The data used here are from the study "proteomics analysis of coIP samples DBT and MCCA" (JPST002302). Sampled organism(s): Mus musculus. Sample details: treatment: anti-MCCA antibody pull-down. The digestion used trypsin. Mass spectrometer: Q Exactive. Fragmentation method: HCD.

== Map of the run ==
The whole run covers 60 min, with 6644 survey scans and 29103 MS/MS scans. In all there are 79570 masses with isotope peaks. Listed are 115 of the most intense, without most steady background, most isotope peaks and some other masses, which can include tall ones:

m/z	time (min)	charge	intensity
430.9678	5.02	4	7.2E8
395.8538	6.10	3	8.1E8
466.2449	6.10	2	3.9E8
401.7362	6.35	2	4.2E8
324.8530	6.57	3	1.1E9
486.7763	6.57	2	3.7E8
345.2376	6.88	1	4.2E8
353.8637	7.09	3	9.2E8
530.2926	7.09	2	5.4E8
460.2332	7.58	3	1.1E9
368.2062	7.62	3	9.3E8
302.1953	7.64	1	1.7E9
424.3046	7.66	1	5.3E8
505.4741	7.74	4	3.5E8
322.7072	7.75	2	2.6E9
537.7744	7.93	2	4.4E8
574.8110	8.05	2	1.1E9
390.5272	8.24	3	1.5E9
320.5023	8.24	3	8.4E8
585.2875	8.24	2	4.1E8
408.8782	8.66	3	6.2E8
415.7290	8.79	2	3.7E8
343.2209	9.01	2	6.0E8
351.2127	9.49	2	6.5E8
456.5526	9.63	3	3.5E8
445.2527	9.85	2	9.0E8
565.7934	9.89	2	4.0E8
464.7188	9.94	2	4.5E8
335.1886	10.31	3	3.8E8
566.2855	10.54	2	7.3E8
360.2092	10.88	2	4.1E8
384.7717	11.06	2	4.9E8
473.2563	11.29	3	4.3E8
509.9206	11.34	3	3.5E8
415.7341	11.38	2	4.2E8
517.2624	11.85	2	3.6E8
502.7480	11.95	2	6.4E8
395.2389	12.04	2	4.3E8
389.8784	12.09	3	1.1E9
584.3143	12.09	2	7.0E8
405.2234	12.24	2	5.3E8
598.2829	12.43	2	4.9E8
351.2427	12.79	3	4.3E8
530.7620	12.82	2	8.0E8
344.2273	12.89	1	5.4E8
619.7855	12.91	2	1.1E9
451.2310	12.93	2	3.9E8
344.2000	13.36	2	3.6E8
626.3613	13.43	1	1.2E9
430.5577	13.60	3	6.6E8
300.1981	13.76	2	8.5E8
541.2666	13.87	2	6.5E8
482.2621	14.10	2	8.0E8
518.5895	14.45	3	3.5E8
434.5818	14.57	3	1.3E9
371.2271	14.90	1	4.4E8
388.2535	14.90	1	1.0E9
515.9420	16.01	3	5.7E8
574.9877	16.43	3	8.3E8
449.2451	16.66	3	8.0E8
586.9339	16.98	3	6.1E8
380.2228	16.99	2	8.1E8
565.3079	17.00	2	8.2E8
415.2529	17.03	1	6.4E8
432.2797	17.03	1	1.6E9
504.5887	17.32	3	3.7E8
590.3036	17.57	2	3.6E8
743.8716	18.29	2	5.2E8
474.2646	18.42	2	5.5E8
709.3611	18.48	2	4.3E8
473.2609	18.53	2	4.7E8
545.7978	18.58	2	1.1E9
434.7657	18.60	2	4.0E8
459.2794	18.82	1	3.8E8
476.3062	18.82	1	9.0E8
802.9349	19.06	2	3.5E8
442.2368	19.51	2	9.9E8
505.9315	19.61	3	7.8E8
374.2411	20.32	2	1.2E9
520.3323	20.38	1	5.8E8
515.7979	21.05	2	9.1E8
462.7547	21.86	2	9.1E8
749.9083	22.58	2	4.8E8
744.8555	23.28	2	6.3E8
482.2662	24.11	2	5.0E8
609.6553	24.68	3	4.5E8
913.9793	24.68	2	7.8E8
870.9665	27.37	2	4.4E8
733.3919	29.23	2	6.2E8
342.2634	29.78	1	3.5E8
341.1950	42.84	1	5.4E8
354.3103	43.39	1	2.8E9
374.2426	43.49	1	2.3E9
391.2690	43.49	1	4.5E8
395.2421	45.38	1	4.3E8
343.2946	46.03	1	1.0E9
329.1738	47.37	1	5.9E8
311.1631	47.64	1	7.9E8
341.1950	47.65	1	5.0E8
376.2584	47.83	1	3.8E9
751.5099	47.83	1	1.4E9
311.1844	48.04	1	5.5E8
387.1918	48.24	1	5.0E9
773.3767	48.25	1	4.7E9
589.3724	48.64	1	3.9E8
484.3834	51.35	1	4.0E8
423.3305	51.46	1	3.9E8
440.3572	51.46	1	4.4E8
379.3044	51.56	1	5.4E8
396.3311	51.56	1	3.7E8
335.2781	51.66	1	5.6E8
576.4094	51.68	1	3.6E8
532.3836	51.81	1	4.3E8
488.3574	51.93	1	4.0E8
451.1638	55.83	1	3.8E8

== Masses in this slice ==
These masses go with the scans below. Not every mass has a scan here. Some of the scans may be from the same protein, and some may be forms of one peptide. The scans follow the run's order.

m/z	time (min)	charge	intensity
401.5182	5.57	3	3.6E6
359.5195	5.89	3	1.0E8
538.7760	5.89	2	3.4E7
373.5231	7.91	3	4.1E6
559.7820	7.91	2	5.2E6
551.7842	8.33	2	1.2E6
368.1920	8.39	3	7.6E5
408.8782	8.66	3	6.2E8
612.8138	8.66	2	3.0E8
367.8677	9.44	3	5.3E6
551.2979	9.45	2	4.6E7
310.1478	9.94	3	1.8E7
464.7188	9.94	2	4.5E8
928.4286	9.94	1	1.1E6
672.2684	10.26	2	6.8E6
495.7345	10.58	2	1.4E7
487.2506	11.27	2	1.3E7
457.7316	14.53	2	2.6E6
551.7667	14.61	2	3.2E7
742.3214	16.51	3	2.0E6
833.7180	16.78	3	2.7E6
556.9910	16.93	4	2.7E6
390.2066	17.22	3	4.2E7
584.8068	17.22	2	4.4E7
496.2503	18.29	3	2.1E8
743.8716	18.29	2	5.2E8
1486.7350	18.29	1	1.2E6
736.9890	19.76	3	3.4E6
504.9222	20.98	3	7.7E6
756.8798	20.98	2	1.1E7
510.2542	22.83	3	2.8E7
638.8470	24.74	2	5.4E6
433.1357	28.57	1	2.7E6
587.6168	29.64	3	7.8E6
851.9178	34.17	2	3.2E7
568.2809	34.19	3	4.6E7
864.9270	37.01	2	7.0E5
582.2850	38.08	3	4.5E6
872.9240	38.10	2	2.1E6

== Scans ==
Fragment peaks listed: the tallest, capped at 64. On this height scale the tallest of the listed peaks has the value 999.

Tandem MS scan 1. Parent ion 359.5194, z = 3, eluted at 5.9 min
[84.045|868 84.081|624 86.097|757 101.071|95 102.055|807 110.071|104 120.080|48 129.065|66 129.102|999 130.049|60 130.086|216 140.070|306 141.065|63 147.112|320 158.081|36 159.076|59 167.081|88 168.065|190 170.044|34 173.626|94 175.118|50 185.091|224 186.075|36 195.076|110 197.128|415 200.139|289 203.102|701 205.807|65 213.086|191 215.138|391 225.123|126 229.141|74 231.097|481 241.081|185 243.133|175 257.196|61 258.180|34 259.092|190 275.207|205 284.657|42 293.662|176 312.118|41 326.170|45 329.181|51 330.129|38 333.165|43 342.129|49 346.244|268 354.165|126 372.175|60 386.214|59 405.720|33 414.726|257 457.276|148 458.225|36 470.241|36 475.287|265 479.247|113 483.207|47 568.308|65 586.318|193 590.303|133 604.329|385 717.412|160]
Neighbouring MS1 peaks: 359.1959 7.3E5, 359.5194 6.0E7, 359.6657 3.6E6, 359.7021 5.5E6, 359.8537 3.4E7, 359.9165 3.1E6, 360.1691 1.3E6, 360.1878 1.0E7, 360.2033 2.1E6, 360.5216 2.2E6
Annotation: 147.112 y1 +K; 275.207 y2 +K; 346.244 y3 +A; 173.626 y3^2; 475.287 y4 +E; 604.329 y5 +E; 717.412 y6 +L; 231.097 b2 +TE; 129.102 y1-18; 130.086 y1-17; 257.196 y2-18; 258.180 y2-17; 457.276 y4-18; 229.141 y4-18^2; 586.318 y5-18; 293.662 y5-18^2; 414.726 y7-18^2; 479.247 y8-18^2; 213.086 b2-18; 342.129 b3-18; 203.102 a2; 200.139 int(AK); 215.138 int(EL-28); 225.123 int(EL-18); 241.081 int(EE-18); 243.133 int(EL); 259.092 int(EE); 312.118 int(EEA-18); 329.181 int(EAK); 330.129 int(EEA); 354.165 int(EEL-18); 372.175 int(EEL); 458.225 int(EEAK); 84.045 imm(E-18); 84.081 imm(K-17); 86.097 imm(L/I); 102.055 imm(E)
Candidate: TEELEEAKK (0.99)

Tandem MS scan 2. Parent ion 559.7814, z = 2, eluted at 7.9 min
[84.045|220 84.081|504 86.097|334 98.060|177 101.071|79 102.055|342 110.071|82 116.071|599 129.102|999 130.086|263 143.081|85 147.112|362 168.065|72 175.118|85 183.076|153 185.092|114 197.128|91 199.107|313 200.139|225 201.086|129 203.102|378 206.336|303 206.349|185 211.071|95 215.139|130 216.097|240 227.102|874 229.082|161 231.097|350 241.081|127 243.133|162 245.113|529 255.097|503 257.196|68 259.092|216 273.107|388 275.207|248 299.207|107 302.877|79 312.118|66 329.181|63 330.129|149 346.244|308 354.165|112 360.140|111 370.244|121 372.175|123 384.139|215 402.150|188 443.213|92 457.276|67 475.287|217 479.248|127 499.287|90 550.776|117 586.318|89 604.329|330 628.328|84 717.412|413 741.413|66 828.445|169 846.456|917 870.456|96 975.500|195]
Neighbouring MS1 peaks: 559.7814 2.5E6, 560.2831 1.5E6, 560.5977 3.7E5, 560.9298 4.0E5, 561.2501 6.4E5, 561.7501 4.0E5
Relative to scan 1, the neutral mass is about 42.01 Da heavier. The peaks in common include scan 1's y1, y2, y3, y4, y5 and y6. Moved by the same mass: scan 1's b2 to 273.107.
Annotation: 147.112 y1 +K; 275.207 y2 +K; 346.244 y3 +A; 475.287 y4 +E; 604.329 y5 +E; 717.412 y6 +L; 846.456 y7 +E; 975.500 y8 +E; 273.107 b2 +[Acetyl]-TE; 402.150 b3 +E; 129.102 y1-18; 130.086 y1-17; 257.196 y2-18; 457.276 y4-18; 586.318 y5-18; 828.445 y7-18; 479.248 y8-18^2; 255.097 b2-18; 384.139 b3-18; 116.071 a1; 245.113 a2; 550.776 prec-18^2; 183.076 int(EA-18); 200.139 int(AK); 201.086 int(EA); 215.139 int(EL-28); 231.097 int(EE-28); 241.081 int(EE-18); 243.133 int(EL); 259.092 int(EE); 312.118 int(EEA-18); 329.181 int(EAK); 330.129 int(EEA); 354.165 int(EEL-18); 372.175 int(EEL); 443.213 int(LEEA); 84.045 imm(E-18); 84.081 imm(K-17); 86.097 imm(L/I); 102.055 imm(E)
Candidate: [Acetyl]-TEELEEAKK (0.85)

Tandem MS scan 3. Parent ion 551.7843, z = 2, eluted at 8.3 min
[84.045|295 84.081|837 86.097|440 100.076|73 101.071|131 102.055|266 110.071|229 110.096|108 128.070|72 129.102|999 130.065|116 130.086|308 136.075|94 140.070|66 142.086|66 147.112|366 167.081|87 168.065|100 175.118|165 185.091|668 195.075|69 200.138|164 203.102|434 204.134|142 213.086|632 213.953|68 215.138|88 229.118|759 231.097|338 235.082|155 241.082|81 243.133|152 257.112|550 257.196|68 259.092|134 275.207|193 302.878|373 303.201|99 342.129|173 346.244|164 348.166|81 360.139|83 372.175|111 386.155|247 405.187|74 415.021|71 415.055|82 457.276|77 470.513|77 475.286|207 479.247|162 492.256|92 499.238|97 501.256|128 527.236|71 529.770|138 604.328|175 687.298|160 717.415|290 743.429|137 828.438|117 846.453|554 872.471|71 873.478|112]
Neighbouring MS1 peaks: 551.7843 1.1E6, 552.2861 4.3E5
Compared with scan 1, the neutral mass is about 26.02 Da heavier. The peaks in common include scan 1's y1, y2, y3, y4, y5 and y6. Shifted by that mass: scan 1's b2 to 257.112.
Annotation: 147.112 y1 +K; 275.207 y2 +K; 346.244 y3 +A; 475.286 y4 +E; 604.328 y5 +E; 717.415 y6 +L; 846.453 y7 +E; 128.070 b1 +[Delta:H(2)C(2)]-T; 257.112 b2 +E; 386.155 b3 +E; 499.238 b4 +L; 129.102 y1-18; 130.086 y1-17; 257.196 y2-18; 457.276 y4-18; 828.438 y7-18; 479.247 y8-18^2; 100.076 a1; 229.118 a2; 372.175 int(EEL); 84.045 imm(E-18); 84.081 imm(K-17); 86.097 imm(L/I); 102.055 imm(E)
Candidate: [Delta:H(2)C(2)]-TEELEEAKK (0.60)

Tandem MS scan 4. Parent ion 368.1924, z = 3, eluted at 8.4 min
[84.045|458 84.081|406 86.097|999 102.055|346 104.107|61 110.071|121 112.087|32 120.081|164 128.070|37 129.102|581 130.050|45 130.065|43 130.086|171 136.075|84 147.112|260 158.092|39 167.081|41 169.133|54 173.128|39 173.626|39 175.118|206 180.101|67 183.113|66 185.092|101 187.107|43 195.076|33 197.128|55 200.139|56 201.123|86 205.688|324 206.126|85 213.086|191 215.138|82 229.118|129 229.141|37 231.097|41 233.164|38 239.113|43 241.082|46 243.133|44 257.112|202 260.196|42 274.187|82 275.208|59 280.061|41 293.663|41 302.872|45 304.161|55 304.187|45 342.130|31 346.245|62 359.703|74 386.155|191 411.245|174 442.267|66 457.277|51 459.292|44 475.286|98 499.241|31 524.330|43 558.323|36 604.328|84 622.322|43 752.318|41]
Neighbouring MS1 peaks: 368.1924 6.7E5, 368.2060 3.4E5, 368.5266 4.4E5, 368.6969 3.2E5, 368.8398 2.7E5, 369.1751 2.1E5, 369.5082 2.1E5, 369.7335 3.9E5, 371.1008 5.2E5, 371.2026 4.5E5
Relative to scan 1, the neutral mass is about 26.02 Da heavier. The peaks in common include that scan's y1, y2, y3, y3^2, y4 and y5. Shifted by that mass: that scan's b2 to 257.112.
Annotation: 147.112 y1 +K; 275.208 y2 +K; 346.245 y3 +A; 173.626 y3^2; 475.286 y4 +E; 604.328 y5 +E; 128.070 b1 +[Delta:H(2)C(2)]-T; 257.112 b2 +E; 386.155 b3 +E; 499.241 b4 +L; 129.102 y1-18; 130.086 y1-17; 457.277 y4-18; 229.141 y4-18^2; 293.663 y5-18^2; 229.118 a2; 84.045 imm(E-18); 84.081 imm(K-17); 86.097 imm(L/I); 102.055 imm(E)
Candidate: [Delta:H(2)C(2)]-TEELEEAKK (0.80)

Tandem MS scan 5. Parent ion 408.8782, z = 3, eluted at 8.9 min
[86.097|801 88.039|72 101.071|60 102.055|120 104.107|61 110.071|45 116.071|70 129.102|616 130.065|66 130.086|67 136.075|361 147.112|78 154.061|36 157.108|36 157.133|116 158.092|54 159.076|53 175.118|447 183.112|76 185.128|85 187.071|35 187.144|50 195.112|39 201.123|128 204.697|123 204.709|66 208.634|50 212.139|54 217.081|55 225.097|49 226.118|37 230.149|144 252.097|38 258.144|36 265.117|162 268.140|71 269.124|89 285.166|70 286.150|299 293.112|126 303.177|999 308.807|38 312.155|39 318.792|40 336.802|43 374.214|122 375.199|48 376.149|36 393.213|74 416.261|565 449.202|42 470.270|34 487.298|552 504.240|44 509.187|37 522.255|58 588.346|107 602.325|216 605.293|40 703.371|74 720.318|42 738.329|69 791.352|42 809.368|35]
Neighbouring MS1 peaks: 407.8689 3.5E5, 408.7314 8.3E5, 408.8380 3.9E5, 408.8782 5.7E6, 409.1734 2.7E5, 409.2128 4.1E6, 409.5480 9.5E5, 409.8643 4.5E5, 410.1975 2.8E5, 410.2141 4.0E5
Annotation: 175.118 y1 +R; 303.177 y2 +Q; 416.261 y3 +I; 208.634 y3^2; 487.298 y4 +A; 602.325 y5 +D; 703.371 y6 +T; 230.149 b2 +TK; 393.213 b3 +Y; 522.255 b4 +E; 312.155 b5^2 +T; 738.329 b6 +D; 809.368 b7 +A; 157.108 y1-18; 158.092 y1-17; 285.166 y2-18; 286.150 y2-17; 470.270 y4-17; 212.139 b2-18; 375.199 b3-18; 504.240 b4-18; 605.293 b5-18; 720.318 b6-18; 791.352 b7-18; 157.133 int(AI-28); 159.076 int(DA-28); 185.128 int(AI); 187.071 int(DA); 217.081 int(TD); 265.117 int(YE-28); 293.112 int(YE); 509.187 int(YETD); 86.097 imm(L/I); 88.039 imm(D); 101.071 imm(Q); 102.055 imm(E); 136.075 imm(Y)
Candidate: TKYETDAIQR (0.98)

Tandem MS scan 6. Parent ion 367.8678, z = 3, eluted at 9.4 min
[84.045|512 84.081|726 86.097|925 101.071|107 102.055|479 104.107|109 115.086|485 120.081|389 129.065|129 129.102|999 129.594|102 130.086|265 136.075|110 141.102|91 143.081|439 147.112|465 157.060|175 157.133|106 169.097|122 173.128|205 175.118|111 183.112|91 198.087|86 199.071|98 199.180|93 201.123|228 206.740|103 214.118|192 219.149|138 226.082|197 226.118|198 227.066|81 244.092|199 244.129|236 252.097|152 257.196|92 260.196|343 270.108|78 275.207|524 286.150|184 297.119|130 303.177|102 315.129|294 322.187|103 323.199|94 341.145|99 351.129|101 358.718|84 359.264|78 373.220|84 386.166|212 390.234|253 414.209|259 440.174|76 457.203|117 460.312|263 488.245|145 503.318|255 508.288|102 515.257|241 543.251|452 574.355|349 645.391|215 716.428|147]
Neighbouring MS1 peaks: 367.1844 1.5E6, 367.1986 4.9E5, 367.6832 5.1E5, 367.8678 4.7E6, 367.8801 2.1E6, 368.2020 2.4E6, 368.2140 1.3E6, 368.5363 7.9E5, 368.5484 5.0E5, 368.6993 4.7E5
Annotation: 147.112 y1 +K; 275.207 y2 +K; 390.234 y3 +D; 503.318 y4 +L; 574.355 y5 +A; 645.391 y6 +A; 323.199 y6^2; 716.428 y7 +A; 358.718 y7^2; 244.092 b2 +[Acetyl]-SN; 315.129 b3 +A; 386.166 b4 +A; 457.203 b5 +A; 129.102 y1-18; 130.086 y1-17; 257.196 y2-18; 129.594 y2-17^2; 226.082 b2-18; 227.066 b2-17; 297.119 b3-18; 440.174 b5-17; 102.055 a1; 214.118 int(AAA); 84.081 imm(K-17); 86.097 imm(L/I)
Candidate: [Acetyl]-SNAAAAALDKK (0.85)

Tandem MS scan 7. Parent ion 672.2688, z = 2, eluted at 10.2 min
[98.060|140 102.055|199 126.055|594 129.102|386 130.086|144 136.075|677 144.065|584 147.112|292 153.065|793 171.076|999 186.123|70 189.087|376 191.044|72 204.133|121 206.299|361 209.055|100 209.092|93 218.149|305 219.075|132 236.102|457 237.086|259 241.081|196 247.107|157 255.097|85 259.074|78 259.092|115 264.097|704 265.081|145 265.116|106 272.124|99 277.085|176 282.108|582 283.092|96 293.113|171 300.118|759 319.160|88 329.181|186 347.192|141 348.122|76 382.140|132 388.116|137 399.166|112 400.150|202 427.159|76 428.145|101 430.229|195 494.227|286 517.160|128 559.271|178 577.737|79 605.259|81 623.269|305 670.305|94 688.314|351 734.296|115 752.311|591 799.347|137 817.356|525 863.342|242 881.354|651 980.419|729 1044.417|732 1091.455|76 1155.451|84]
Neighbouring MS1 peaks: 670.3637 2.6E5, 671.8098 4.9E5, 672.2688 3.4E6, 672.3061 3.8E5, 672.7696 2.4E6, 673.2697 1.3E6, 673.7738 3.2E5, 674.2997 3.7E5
Annotation: 147.112 y1 +K; 218.149 y2 +A; 347.192 y3 +E; 494.227 y4 +M[Oxidation]; 623.269 y5 +E; 752.311 y6 +E; 881.354 y7 +E; 1044.417 y8 +Y; 300.118 b2 +[Acetyl]-EQ; 129.102 y1-18; 130.086 y1-17; 329.181 y3-18; 430.229 y4-64; 559.271 y5-64; 605.259 y5-18; 688.314 y6-64; 734.296 y6-18; 817.356 y7-64; 863.342 y7-18; 980.419 y8-64; 1155.451 y9-17; 577.737 y9-18^2; 282.108 b2-18; 283.092 b2-17; 144.065 a1; 272.124 a2; 241.081 int(EE-18); 259.074 int(EM[Oxidation]-18); 259.092 int(EE); 265.116 int(YE-28); 277.085 int(EM[Oxidation]); 293.113 int(YE); 348.122 int(M[Oxidation]EA); 102.055 imm(E); 136.075 imm(Y)
Candidate: [Acetyl]-EQYEEEM[Oxidation]EAK (0.90)

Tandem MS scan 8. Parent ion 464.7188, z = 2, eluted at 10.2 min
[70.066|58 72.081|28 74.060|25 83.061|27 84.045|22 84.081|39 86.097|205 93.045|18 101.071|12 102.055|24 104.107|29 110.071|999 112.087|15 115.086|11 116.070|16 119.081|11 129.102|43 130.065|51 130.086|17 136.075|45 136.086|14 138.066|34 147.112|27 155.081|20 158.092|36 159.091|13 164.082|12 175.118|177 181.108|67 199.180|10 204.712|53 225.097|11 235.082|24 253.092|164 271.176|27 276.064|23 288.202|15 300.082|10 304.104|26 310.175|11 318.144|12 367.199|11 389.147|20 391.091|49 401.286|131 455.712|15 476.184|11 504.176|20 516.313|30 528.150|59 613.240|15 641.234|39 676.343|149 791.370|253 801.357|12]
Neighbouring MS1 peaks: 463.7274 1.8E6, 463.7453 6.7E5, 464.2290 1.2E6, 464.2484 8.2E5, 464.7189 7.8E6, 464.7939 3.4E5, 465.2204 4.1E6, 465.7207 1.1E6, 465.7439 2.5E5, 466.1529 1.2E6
Annotation: 175.118 y1 +R; 288.202 y2 +L; 401.286 y3 +L; 516.313 y4 +D; 676.343 y5 +C[Carbamidomethyl]; 791.370 y6 +D; 253.092 b2 +HD; 528.150 b4 +C[Carbamidomethyl]D; 641.234 b5 +L; 158.092 y1-17; 271.176 y2-17; 235.082 b2-18; 225.097 a2; 613.240 a5; 455.712 prec-18^2; 276.064 int(DC[Carbamidomethyl]); 389.147 int(C[Carbamidomethyl]DL); 391.091 int(DC[Carbamidomethyl]D); 504.176 int(DC[Carbamidomethyl]DL); 86.097 imm(L/I); 110.071 imm(H); 112.087 imm(R-17)
Candidate: HDC[Carbamidomethyl]DLLR (0.99)

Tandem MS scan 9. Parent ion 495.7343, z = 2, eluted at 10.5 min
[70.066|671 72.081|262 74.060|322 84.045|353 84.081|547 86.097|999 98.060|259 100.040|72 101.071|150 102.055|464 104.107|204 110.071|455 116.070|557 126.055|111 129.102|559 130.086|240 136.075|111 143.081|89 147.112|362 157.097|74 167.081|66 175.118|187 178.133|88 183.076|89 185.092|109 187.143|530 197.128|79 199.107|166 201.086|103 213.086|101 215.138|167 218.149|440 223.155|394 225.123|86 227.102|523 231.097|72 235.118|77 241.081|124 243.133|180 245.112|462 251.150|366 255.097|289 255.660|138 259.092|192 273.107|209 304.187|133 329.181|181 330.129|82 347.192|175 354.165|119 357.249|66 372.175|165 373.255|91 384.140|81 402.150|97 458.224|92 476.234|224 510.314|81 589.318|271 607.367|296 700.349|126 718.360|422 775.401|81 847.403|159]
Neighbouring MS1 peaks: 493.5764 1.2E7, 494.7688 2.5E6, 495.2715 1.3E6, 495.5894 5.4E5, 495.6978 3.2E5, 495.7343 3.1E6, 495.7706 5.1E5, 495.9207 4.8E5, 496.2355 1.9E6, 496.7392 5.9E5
Compared with scan 2, this peptide measures about 128.09 Da lighter. The peaks in common include that scan's b2, b3 and y1. Shifted by that mass: that scan's y3 to 218.149 (y2 here), y4 to 347.192 (y3 here), y5 to 476.234 (y4 here), y6 to 589.318 (y5 here), y7 to 718.360 (y6 here).
Annotation: 147.112 y1 +K; 218.149 y2 +A; 347.192 y3 +E; 476.234 y4 +E; 589.318 y5 +L; 718.360 y6 +E; 847.403 y7 +E; 273.107 b2 +[Acetyl]-TE; 402.150 b3 +E; 129.102 y1-18; 130.086 y1-17; 329.181 y3-18; 458.224 y4-18; 700.349 y6-18; 255.097 b2-18; 384.140 b3-18; 116.070 a1; 245.112 a2; 330.129 int(EEA); 354.165 int(EEL-18); 372.175 int(EEL); 74.060 imm(T); 84.045 imm(E-18); 84.081 imm(K-17); 86.097 imm(L/I); 102.055 imm(E)
Candidate: [Acetyl]-TEELEEAK (0.85)

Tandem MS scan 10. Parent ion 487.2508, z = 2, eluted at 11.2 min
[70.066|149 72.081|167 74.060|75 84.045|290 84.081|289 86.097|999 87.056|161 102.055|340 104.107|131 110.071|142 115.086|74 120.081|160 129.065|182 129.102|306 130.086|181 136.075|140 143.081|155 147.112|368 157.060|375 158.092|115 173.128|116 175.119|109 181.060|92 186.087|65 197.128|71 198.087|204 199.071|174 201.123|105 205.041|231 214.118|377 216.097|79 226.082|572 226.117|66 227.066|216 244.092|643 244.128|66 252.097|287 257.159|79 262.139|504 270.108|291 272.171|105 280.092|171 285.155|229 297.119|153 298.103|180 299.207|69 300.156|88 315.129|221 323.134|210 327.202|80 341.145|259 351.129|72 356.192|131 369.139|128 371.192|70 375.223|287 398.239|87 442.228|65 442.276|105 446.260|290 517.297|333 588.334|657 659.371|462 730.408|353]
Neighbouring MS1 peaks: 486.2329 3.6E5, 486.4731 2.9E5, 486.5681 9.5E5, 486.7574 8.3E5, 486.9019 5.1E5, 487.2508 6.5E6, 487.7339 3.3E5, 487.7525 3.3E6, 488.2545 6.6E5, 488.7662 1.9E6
Relative to scan 6, this peptide measures about 128.09 Da lighter. Recurring here: scan 6's b2, b3 and y1. Shifted by that mass: scan 6's y3 to 262.139 (y2 here), y4 to 375.223 (y3 here), y5 to 446.260 (y4 here), y6 to 517.297 (y5 here), y7 to 588.334 (y6 here).
Annotation: 147.112 y1 +K; 262.139 y2 +D; 375.223 y3 +L; 446.260 y4 +A; 517.297 y5 +A; 588.334 y6 +A; 659.371 y7 +A; 730.408 y8 +A; 244.092 b2 +[Acetyl]-SN; 315.129 b3 +A; 129.102 y1-18; 130.086 y1-17; 244.128 y2-18; 226.082 b2-18; 227.066 b2-17; 297.119 b3-18; 298.103 b3-17; 369.139 b4-17; 102.055 a1; 216.097 a2; 115.086 int(AA-28); 143.081 int(AA); 158.092 int(NA-28); 186.087 int(NA); 214.118 int(AAA); 285.155 int(AAAA); 300.156 int(ALD); 327.202 int(AAAL); 371.192 int(AALD); 84.081 imm(K-17); 86.097 imm(L/I); 87.056 imm(N)
Candidate: [Acetyl]-SNAAAAALDK (0.70)

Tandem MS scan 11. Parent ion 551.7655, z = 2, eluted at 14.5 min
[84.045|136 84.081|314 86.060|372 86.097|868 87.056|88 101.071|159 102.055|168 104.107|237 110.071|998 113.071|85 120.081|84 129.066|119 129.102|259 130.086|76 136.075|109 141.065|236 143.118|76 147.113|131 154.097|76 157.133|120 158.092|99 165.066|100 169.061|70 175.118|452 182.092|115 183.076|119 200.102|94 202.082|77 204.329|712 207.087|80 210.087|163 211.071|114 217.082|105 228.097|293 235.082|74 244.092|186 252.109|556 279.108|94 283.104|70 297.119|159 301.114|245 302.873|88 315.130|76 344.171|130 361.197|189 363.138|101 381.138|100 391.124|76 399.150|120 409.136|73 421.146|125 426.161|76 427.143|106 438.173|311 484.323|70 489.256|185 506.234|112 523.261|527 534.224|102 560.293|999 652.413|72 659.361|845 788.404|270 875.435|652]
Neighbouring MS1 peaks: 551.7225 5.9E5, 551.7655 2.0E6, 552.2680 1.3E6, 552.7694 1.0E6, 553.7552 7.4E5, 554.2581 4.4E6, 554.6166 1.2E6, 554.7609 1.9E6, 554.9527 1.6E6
Annotation: 175.118 y1 +R; 361.197 y2 +W; 489.256 y3 +Q; 560.293 y4 +A; 659.361 y5 +V; 788.404 y6 +E; 875.435 y7 +S; 228.097 b2 +[Acetyl]-AN; 315.130 b3 +S; 158.092 y1-17; 344.171 y2-17; 210.087 b2-18; 211.071 b2-17; 297.119 b3-18; 426.161 b4-18; 427.143 b4-17; 86.060 a1; 200.102 a2; 84.045 imm(E-18); 87.056 imm(N); 101.071 imm(Q); 102.055 imm(E)
Candidate: [Acetyl]-ANSEVAQWR (0.80)

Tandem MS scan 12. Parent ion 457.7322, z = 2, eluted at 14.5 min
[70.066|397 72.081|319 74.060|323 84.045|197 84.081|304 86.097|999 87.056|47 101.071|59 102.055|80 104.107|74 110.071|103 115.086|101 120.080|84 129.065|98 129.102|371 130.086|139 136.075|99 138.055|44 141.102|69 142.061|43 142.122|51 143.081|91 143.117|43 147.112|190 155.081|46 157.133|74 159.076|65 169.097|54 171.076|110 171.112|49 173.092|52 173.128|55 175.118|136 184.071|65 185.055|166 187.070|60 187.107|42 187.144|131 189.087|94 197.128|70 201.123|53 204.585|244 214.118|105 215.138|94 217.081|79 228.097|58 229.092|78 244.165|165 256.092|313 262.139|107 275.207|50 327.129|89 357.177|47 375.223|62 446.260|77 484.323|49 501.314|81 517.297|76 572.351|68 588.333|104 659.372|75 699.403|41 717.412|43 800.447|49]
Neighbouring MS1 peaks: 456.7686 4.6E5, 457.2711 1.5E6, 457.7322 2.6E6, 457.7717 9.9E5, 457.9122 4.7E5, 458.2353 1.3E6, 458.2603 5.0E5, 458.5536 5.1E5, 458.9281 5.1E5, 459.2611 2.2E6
Annotation: 147.112 y1 +K; 262.139 y2 +D; 375.223 y3 +L; 446.260 y4 +A; 517.297 y5 +A; 588.333 y6 +A; 659.372 y7 +A; 185.055 b2 +SN[Ammonia-loss]; 256.092 b3 +A; 327.129 b4 +A; 129.102 y1-18; 130.086 y1-17; 228.097 a3; 214.118 int(AAA); 84.081 imm(K-17); 86.097 imm(L/I)
Candidate: SN[Ammonia-loss]AAAAALDK (0.70)

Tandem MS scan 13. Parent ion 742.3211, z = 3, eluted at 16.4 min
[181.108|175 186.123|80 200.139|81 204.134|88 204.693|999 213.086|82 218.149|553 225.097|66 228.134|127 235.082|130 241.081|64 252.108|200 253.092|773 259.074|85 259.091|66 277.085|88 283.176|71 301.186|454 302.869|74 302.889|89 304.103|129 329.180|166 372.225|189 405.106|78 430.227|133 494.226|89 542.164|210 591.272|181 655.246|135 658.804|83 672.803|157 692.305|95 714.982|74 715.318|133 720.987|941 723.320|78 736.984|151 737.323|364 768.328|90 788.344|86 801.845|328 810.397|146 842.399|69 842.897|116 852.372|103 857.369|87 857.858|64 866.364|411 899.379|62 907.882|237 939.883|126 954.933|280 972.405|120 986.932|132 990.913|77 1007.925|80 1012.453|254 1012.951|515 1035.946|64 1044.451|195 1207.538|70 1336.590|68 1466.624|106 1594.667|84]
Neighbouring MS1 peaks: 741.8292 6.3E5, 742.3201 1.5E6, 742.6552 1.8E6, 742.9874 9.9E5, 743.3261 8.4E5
Annotation: 218.149 y2 +AK; 494.226 y4 +M[Oxidation]E; 842.399 y13^2; 986.932 y15^2 +C[Propionamide]D; 1044.451 y16^2 +D; 253.092 b2 +HD; 542.164 b4 +C[Propionamide]D; 655.246 b5 +L; 768.328 b6 +L; 591.272 b9^2 +REQ; 672.803 b10^2 +Y; 737.323 b11^2 +E; 801.845 b12^2 +E; 866.364 b13^2 +E; 939.883 b14^2 +M[Oxidation]; 200.139 y2-18; 329.180 y3-18; 430.227 y4-64; 810.397 y13-64^2; 954.933 y15-64^2; 1012.453 y16-64^2; 235.082 b2-18; 857.858 b13-17^2; 225.097 a2; 720.987 prec-64^3; 405.106 int(DC[Propionamide]D); 842.897 y13^2 M+1; 1012.951 y16-64^2 M+1
Candidate: HDC[Propionamide]DLLREQYEEEM[Oxidation]EAK (0.75)

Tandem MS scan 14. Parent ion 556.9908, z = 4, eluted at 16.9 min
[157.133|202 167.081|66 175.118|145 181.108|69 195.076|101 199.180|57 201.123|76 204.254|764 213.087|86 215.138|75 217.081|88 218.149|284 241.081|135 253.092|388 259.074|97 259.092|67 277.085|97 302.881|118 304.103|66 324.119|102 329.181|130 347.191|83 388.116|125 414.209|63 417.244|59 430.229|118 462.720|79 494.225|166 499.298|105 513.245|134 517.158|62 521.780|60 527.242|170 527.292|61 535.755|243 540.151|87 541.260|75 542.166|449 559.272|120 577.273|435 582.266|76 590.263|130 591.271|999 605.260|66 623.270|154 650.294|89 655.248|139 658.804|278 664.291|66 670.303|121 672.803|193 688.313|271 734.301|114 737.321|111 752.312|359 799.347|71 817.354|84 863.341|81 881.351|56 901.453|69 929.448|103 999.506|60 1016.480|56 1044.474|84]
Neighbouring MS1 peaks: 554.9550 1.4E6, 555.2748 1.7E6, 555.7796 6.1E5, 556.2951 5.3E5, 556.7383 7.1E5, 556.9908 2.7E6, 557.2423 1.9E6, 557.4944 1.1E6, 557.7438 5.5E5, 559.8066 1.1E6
Annotation: no ion series assigned
Candidate: no peptide assigned

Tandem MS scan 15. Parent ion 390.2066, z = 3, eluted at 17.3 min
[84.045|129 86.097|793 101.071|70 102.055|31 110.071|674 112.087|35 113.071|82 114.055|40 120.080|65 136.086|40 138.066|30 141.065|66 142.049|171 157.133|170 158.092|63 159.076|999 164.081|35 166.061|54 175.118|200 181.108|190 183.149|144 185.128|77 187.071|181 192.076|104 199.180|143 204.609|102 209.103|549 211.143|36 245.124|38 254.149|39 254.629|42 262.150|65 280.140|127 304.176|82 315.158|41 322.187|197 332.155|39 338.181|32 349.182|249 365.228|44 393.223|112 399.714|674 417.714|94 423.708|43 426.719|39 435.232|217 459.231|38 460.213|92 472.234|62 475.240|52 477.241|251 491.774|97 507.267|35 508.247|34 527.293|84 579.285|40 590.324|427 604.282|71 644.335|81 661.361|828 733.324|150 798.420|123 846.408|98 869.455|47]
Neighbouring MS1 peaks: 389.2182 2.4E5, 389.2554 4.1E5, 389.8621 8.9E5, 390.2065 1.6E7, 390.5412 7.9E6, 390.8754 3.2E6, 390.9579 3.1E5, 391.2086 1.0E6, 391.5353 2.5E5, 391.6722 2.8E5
Annotation: 175.118 y1 +R; 262.150 y2 +S; 349.182 y3 +S; 477.241 y4 +Q; 590.324 y5 +L; 661.361 y6 +A; 798.420 y7 +H; 399.714 y7^2; 869.455 y8 +A; 435.232 y8^2; 491.774 y9^2 +L; 527.293 y10^2 +A; 187.071 b2 +N[Deamidated]A; 508.247 b5 +LAH; 254.629 b5^2; 579.285 b6 +A; 158.092 y1-17; 245.124 y2-17; 332.155 y3-17; 459.231 y4-18; 460.213 y4-17; 644.335 y6-17; 426.719 y8-17^2; 159.076 a2; 157.133 int(AL-28); 181.108 int(AH-28); 185.128 int(AL); 209.103 int(AH); 280.140 int(AHA); 322.187 int(LAH); 393.223 int(ALAH); 84.045 imm(Q-17); 86.097 imm(L/I); 101.071 imm(Q); 110.071 imm(H); 112.087 imm(R-17)
Candidate: N[Deamidated]ALAHALQSSR (0.99)

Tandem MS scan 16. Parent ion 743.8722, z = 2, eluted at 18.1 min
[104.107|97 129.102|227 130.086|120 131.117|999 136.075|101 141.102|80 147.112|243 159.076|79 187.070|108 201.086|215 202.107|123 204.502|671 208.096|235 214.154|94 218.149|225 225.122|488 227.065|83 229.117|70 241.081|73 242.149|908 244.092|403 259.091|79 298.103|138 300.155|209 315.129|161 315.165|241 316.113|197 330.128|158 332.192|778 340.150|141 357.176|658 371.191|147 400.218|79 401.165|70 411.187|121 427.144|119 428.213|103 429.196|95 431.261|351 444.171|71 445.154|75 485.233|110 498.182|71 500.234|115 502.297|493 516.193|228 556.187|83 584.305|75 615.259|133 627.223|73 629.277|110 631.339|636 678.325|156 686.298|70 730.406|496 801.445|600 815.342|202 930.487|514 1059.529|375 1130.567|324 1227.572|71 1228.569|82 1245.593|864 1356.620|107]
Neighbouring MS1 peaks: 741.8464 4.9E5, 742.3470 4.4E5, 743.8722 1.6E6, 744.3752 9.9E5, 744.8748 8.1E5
Annotation: 147.112 y1 +K; 218.149 y2 +A; 332.192 y3 +N; 431.261 y4 +V; 502.297 y5 +A; 631.339 y6 +E; 730.406 y7 +V; 801.445 y8 +A; 930.487 y9 +E; 1059.529 y10 +E; 1130.567 y11 +A; 1245.593 y12 +D; 242.149 b2 +LQ; 357.176 b3 +D; 428.213 b4 +A; 686.298 b6 +EE; 129.102 y1-18; 130.086 y1-17; 315.165 y3-17; 1227.572 y12-18; 1228.569 y12-17; 1356.620 y13-17; 678.325 y13-18^2; 225.122 b2-17; 340.150 b3-17; 411.187 b4-17; 214.154 a2; 400.218 a4; 159.076 int(DA-28); 187.070 int(DA); 201.086 int(AE); 229.117 int(VE); 241.081 int(EE-18); 244.092 int(QD); 259.091 int(EE); 298.103 int(DAE-18); 300.155 int(EAV); 315.129 int(QDA); 316.113 int(DAE); 330.128 int(AEE); 371.191 int(AVEA); 401.165 int(AEEA); 429.196 int(EEAV); 444.171 int(QDAE); 445.154 int(DAEE)
Candidate: LQDAEEAVEAVNAK (0.99)

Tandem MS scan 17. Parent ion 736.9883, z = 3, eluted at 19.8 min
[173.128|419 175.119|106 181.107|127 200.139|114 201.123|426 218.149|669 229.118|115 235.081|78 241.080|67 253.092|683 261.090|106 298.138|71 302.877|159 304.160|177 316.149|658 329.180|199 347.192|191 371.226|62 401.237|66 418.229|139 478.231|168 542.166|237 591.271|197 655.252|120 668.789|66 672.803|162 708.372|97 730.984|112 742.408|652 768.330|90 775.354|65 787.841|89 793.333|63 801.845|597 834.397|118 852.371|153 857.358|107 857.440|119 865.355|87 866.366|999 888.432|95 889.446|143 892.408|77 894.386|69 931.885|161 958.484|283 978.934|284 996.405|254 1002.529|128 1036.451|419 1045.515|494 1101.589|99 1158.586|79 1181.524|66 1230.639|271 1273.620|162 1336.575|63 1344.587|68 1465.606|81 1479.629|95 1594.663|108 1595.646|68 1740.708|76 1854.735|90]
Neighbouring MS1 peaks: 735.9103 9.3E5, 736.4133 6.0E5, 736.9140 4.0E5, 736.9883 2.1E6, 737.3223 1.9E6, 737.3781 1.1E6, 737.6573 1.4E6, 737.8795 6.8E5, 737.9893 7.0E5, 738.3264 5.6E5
Annotation: 218.149 y2 +AK; 347.192 y3 +E; 478.231 y4 +M; 865.355 y7 +EEE; 834.397 y13^2; 978.934 y15^2 +C[Propionamide]D; 1036.451 y16^2 +D; 253.092 b2 +HD; 542.166 b4 +C[Propionamide]D; 655.252 b5 +L; 768.330 b6 +L; 1181.524 b9 +REQ; 591.271 b9^2; 1344.587 b10 +Y; 672.803 b10^2; 801.845 b12^2 +EE; 866.366 b13^2 +E; 931.885 b14^2 +M; 996.405 b15^2 +E; 200.139 y2-18; 201.123 y2-17; 329.180 y3-18; 235.081 b2-18; 793.333 b12-17^2; 857.358 b13-18^2; 730.984 prec-18^3; 229.118 int(DL); 261.090 int(EM)
Candidate: HDC[Propionamide]DLLREQYEEEMEAK (0.75)

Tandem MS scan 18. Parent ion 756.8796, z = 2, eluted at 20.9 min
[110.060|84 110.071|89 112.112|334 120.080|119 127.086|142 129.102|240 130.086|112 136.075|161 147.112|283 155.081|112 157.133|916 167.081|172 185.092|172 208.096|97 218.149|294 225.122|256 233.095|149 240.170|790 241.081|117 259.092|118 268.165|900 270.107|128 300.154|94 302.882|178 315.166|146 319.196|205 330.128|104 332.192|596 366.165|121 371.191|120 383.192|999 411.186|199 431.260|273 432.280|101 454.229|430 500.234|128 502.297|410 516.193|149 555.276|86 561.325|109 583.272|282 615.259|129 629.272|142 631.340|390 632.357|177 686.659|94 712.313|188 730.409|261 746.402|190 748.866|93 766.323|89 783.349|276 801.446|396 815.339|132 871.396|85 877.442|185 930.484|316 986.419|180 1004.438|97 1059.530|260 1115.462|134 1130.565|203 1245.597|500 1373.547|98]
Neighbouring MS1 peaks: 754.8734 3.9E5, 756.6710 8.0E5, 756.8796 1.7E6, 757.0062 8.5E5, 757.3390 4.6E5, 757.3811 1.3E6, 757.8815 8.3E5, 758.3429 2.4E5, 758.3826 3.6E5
Compared with scan 16, this peptide measures about 26.01 Da heavier. Shared peaks include that scan's y5, y6, y7, y8, y9, y10, y11 and y12. Moved by the same mass: scan 16's b2 to 268.165, b3 to 383.192, b4 to 454.229, b6 to 712.313.
Annotation: 147.112 y1 +K; 218.149 y2 +A; 332.192 y3 +N; 431.260 y4 +V; 502.297 y5 +A; 631.340 y6 +E; 730.409 y7 +V; 801.446 y8 +A; 930.484 y9 +E; 1059.530 y10 +E; 1130.565 y11 +A; 1245.597 y12 +D; 268.165 b2 +[Delta:H(2)C(2)]-LQ; 383.192 b3 +D; 454.229 b4 +A; 583.272 b5 +E; 712.313 b6 +E; 783.349 b7 +A; 129.102 y1-18; 130.086 y1-17; 315.166 y3-17; 366.165 b3-17; 766.323 b7-17; 112.112 a1; 240.170 a2; 555.276 a5; 241.081 int(EE-18); 259.092 int(EE); 300.154 int(EAV); 330.128 int(AEE); 371.191 int(AVEA)
Candidate: [Delta:H(2)C(2)]-LQDAEEAVEAVNAK (0.90)

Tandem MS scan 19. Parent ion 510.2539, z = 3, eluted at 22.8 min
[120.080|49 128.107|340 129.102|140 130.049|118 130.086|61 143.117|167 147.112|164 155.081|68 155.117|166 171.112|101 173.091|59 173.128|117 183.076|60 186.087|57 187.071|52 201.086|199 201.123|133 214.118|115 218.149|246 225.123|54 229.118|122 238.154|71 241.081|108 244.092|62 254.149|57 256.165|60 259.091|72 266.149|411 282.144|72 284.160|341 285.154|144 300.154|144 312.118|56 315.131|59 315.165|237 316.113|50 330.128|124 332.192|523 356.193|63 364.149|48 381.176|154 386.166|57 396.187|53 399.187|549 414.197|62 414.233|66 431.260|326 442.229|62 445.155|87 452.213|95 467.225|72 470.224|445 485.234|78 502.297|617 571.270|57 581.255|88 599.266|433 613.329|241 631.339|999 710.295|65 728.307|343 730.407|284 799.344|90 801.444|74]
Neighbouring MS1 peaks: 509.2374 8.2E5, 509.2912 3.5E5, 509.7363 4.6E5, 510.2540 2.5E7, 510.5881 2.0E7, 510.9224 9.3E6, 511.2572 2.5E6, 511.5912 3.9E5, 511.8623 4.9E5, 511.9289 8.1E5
Compared with scan 16, this peptide measures about 42.01 Da heavier. Shared peaks include that scan's y1, y2, y3, y4, y5, y6, y7 and y8. Moved by the same mass: that scan's b2 to 284.160, b3 to 399.187, b4 to 470.224, b6 to 728.307.
Annotation: 147.112 y1 +K; 218.149 y2 +A; 332.192 y3 +N; 431.260 y4 +V; 502.297 y5 +A; 631.339 y6 +E; 730.407 y7 +V; 801.444 y8 +A; 284.160 b2 +[Acetyl]-LQ; 399.187 b3 +D; 470.224 b4 +A; 599.266 b5 +E; 728.307 b6 +E; 799.344 b7 +A; 129.102 y1-18; 130.086 y1-17; 201.123 y2-17; 315.165 y3-17; 414.233 y4-17; 613.329 y6-18; 266.149 b2-18; 381.176 b3-18; 452.213 b4-18; 581.255 b5-18; 710.295 b6-18; 128.107 a1; 256.165 a2; 442.229 a4; 571.270 a5; 143.117 int(AV-28); 171.112 int(AV); 173.091 int(AE-28); 183.076 int(AE-18); 186.087 int(NA); 187.071 int(DA); 201.086 int(AE); 214.118 int(VN); 229.118 int(VE); 241.081 int(EE-18); 244.092 int(QD); 259.091 int(EE); 282.144 int(EAV-18); 285.154 int(AVN); 300.154 int(EAV); 312.118 int(AEE-18); 315.131 int(QDA); 316.113 int(DAE); 330.128 int(AEE); 356.193 int(AVNA); 414.197 int(EAVN); 445.155 int(DAEE)
Candidate: [Acetyl]-LQDAEEAVEAVNAK (0.90)

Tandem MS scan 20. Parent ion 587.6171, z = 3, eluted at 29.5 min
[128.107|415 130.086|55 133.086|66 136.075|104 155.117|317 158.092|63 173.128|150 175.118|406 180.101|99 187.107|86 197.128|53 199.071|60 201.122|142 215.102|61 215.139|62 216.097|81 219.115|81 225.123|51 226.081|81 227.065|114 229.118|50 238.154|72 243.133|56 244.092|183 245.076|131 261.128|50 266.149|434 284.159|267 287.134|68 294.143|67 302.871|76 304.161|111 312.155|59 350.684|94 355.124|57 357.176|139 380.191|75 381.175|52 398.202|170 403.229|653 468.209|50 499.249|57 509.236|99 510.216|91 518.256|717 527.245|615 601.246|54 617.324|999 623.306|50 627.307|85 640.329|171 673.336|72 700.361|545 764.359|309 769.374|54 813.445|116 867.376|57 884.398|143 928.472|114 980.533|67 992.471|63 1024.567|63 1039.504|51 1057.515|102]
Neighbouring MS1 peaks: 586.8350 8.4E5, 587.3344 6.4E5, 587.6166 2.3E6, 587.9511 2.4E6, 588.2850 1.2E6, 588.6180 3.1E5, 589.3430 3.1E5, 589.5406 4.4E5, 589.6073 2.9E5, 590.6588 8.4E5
Annotation: 175.118 y1 +R; 304.161 y2 +E; 403.229 y3 +V; 518.256 y4 +D; 617.324 y5 +V; 764.359 y6 +M[Oxidation]; 992.471 y8 +DL; 284.159 b2 +[Acetyl]-LQ; 398.202 b3 +N; 527.245 b4 +E; 640.329 b5 +I; 769.374 b6 +E; 884.398 b7 +D; 158.092 y1-17; 287.134 y2-17; 700.361 y6-64; 813.445 y7-64; 928.472 y8-64; 1057.515 y9-64; 266.149 b2-18; 380.191 b3-18; 381.175 b3-17; 509.236 b4-18; 510.216 b4-17; 623.306 b5-17; 867.376 b7-17; 128.107 a1; 499.249 a4; 187.107 int(VD-28); 201.122 int(DL-28); 215.102 int(VD); 215.139 int(EI-28); 216.097 int(NE-28); 225.123 int(EI-18); 226.081 int(NE-18); 227.065 int(ED-18); 229.118 int(DL); 243.133 int(EI); 244.092 int(NE); 245.076 int(ED); 261.128 int(LM[Oxidation]); 357.176 int(NEI)
Candidate: [Acetyl]-LQNEIEDLM[Oxidation]VDVER (0.75)

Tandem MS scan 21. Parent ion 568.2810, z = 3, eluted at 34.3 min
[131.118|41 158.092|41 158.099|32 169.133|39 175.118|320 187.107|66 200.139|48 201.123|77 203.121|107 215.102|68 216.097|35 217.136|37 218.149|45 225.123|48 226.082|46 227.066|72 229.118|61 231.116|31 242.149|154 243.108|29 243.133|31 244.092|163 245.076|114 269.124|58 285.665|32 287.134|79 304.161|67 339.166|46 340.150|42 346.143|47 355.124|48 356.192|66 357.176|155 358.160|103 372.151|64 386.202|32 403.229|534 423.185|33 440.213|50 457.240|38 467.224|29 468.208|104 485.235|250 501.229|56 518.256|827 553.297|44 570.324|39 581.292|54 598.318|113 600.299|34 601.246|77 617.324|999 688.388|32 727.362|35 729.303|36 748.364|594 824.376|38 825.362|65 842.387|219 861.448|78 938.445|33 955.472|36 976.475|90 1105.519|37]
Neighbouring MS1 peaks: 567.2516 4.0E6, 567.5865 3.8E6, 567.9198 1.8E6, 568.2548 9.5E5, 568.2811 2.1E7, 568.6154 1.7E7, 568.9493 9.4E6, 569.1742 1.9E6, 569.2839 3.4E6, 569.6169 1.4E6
Annotation: 175.118 y1 +R; 304.161 y2 +E; 403.229 y3 +V; 518.256 y4 +D; 617.324 y5 +V; 748.364 y6 +M; 861.448 y7 +L; 976.475 y8 +D; 1105.519 y9 +E; 242.149 b2 +LQ; 356.192 b3 +N; 485.235 b4 +E; 598.318 b5 +I; 727.362 b6 +E; 842.387 b7 +D; 955.472 b8 +L; 158.092 y1-17; 287.134 y2-17; 386.202 y3-17; 501.229 y4-17; 600.299 y5-17; 225.123 b2-17; 339.166 b3-17; 467.224 b4-18; 468.208 b4-17; 581.292 b5-17; 824.376 b7-18; 825.362 b7-17; 938.445 b8-17; 457.240 a4; 570.324 a5; 187.107 int(VD-28); 201.123 int(DL-28); 203.121 int(MV-28); 215.102 int(VD); 216.097 int(NE-28); 226.082 int(NE-18); 227.066 int(ED-18); 229.118 int(DL); 231.116 int(MV); 243.108 int(QN); 243.133 int(EI); 244.092 int(NE); 245.076 int(ED); 340.150 int(IED-18); 346.143 int(MVD); 357.176 int(NEI); 358.160 int(IED); 372.151 int(QNE)
Candidate: LQNEIEDLMVDVER (0.98)

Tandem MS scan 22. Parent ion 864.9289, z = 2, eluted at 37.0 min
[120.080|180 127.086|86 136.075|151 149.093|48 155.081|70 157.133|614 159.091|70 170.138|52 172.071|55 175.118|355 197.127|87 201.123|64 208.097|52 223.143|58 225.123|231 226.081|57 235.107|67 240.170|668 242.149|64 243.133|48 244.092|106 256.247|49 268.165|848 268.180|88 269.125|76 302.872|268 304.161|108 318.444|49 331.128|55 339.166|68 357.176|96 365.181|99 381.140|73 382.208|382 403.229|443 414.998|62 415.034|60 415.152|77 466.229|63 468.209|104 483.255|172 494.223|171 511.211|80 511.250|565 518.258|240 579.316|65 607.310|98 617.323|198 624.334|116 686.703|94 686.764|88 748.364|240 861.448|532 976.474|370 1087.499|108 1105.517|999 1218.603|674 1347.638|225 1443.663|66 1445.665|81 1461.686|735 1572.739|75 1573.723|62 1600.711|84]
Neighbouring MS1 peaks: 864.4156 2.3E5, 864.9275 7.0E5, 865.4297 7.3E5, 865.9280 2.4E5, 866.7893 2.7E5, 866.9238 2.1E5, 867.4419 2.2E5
Compared with scan 21, the neutral mass is about 26.02 Da heavier. Recurring here: scan 21's y2, y3, y4, y5, y6, y7, y8 and y9. Shifted by that mass: that scan's b2 to 268.165, b3 to 382.208, b4 to 511.250, b5 to 624.334.
Annotation: 175.118 y1 +R; 304.161 y2 +E; 403.229 y3 +V; 518.258 y4 +D; 617.323 y5 +V; 748.364 y6 +M; 861.448 y7 +L; 976.474 y8 +D; 1105.517 y9 +E; 1218.603 y10 +I; 1347.638 y11 +E; 1461.686 y12 +N; 268.165 b2 +[Delta:H(2)C(2)]-LQ; 382.208 b3 +N; 511.250 b4 +E; 624.334 b5 +I; 1087.499 y9-18; 1443.663 y12-18; 365.181 b3-17; 494.223 b4-17; 607.310 b5-17; 240.170 a2; 483.255 a4; 225.123 int(EI-18); 226.081 int(NE-18); 243.133 int(EI); 244.092 int(NE); 339.166 int(NEI-18); 357.176 int(NEI)
Candidate: [Delta:H(2)C(2)]-LQNEIEDLMVDVER (0.80)

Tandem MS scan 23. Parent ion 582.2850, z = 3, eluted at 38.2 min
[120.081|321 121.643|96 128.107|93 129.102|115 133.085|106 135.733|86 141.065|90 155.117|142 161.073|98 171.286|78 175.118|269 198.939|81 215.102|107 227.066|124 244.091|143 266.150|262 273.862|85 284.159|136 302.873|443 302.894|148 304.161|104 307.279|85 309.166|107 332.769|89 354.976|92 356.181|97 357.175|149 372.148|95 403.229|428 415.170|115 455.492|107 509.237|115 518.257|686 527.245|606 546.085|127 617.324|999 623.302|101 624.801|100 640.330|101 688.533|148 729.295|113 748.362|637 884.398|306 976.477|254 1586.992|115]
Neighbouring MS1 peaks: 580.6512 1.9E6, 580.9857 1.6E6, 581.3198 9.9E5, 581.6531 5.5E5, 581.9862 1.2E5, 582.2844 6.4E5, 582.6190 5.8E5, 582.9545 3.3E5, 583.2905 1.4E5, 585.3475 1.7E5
Against scan 21, the neutral mass is about 42.01 Da heavier. Shared peaks include scan 21's y1, y2, y3, y4, y5, y6 and y8. Moved by the same mass: scan 21's b2 to 284.159, b4 to 527.245, b5 to 640.330, b7 to 884.398.
Annotation: 175.118 y1 +R; 304.161 y2 +E; 403.229 y3 +V; 518.257 y4 +D; 617.324 y5 +V; 309.166 y5^2; 748.362 y6 +M; 976.477 y8 +DL; 284.159 b2 +[Acetyl]-LQ; 527.245 b4 +NE; 640.330 b5 +I; 884.398 b7 +ED; 266.150 b2-18; 509.237 b4-18; 623.302 b5-17; 128.107 a1; 215.102 int(VD); 244.091 int(NE); 357.175 int(NEI); 372.148 int(QNE)
Candidate: [Acetyl]-LQNEIEDLMVDVER (0.85)

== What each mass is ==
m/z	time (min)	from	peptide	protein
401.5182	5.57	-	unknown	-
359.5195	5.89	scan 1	TEELEEAKK	Myh6 (or a close relative)
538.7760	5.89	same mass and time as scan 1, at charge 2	TEELEEAKK	Myh6 (or a close relative)
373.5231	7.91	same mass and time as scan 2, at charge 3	[Acetyl]-TEELEEAKK	Myh6 (or a close relative)
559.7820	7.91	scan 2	[Acetyl]-TEELEEAKK	Myh6 (or a close relative)
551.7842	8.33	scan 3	[Delta:H(2)C(2)]-TEELEEAKK (uncertain)	Myh6 (or a close relative), if the peptide is right
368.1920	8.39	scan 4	[Delta:H(2)C(2)]-TEELEEAKK (uncertain)	Myh6 (or a close relative), if the peptide is right
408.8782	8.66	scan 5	TKYETDAIQR	Myh6 (or a close relative)
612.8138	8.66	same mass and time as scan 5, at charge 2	TKYETDAIQR	Myh6 (or a close relative)
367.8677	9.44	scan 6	[Acetyl]-SNAAAAALDKK	Myh6 (or a close relative)
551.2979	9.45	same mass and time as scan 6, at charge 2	[Acetyl]-SNAAAAALDKK	Myh6 (or a close relative)
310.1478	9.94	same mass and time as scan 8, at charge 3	HDC[Carbamidomethyl]DLLR	Myh6 (or a close relative)
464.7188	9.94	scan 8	HDC[Carbamidomethyl]DLLR	Myh6 (or a close relative)
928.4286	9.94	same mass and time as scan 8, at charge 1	HDC[Carbamidomethyl]DLLR	Myh6 (or a close relative)
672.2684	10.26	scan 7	[Acetyl]-EQYEEEM[Oxidation]EAK	Myh6
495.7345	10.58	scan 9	[Acetyl]-TEELEEAK	Myh6 (or a close relative)
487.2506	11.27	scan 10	[Acetyl]-SNAAAAALDK (uncertain)	Myh6 (or a close relative), if the peptide is right
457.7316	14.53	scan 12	SN[Ammonia-loss]AAAAALDK (uncertain)	Myh6 (or a close relative), if the peptide is right
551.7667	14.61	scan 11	[Acetyl]-ANSEVAQWR (uncertain)	Myh6 (or a close relative), if the peptide is right
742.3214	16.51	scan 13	HDC[Propionamide]DLLREQYEEEM[Oxidation]EAK (uncertain)	Myh6, if the peptide is right
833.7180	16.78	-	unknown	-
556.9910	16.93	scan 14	unknown	-
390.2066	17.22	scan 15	N[Deamidated]ALAHALQSSR	Myh6 (or a close relative)
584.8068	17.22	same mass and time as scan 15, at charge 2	N[Deamidated]ALAHALQSSR	Myh6 (or a close relative)
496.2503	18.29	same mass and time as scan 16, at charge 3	LQDAEEAVEAVNAK	Myh6 (or a close relative)
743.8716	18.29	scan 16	LQDAEEAVEAVNAK	Myh6 (or a close relative)
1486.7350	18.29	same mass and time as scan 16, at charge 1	LQDAEEAVEAVNAK	Myh6 (or a close relative)
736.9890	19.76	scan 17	HDC[Propionamide]DLLREQYEEEMEAK (uncertain)	Myh6, if the peptide is right
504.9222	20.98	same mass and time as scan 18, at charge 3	[Delta:H(2)C(2)]-LQDAEEAVEAVNAK	Myh6 (or a close relative)
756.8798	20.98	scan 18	[Delta:H(2)C(2)]-LQDAEEAVEAVNAK	Myh6 (or a close relative)
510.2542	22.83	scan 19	[Acetyl]-LQDAEEAVEAVNAK	Myh6 (or a close relative)
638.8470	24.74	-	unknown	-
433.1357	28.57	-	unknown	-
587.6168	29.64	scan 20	[Acetyl]-LQNEIEDLM[Oxidation]VDVER (uncertain)	Myh6 (or a close relative), if the peptide is right
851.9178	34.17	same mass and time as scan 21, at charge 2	LQNEIEDLMVDVER	Myh6 (or a close relative)
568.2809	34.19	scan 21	LQNEIEDLMVDVER	Myh6 (or a close relative)
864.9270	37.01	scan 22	[Delta:H(2)C(2)]-LQNEIEDLMVDVER (uncertain)	Myh6 (or a close relative), if the peptide is right
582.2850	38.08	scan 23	[Acetyl]-LQNEIEDLMVDVER	Myh6 (or a close relative)
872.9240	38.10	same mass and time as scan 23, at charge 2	[Acetyl]-LQNEIEDLMVDVER	Myh6 (or a close relative)

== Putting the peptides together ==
- Scans 1, 2, 5, 6, 7, 8, 9, 15, 16, 18, 19, 21 and 23: 9 peptides of Myosin-6 (Myh6, Q02566). These scans cover residues 1329-1356, 1375-1393, 1399-1412 and 1423-1447 of its 1938 residues. 8 of the peptides could also come from a close relative. Scans 3, 4, 10, 11, 12, 13, 17, 20 and 22 may belong here too.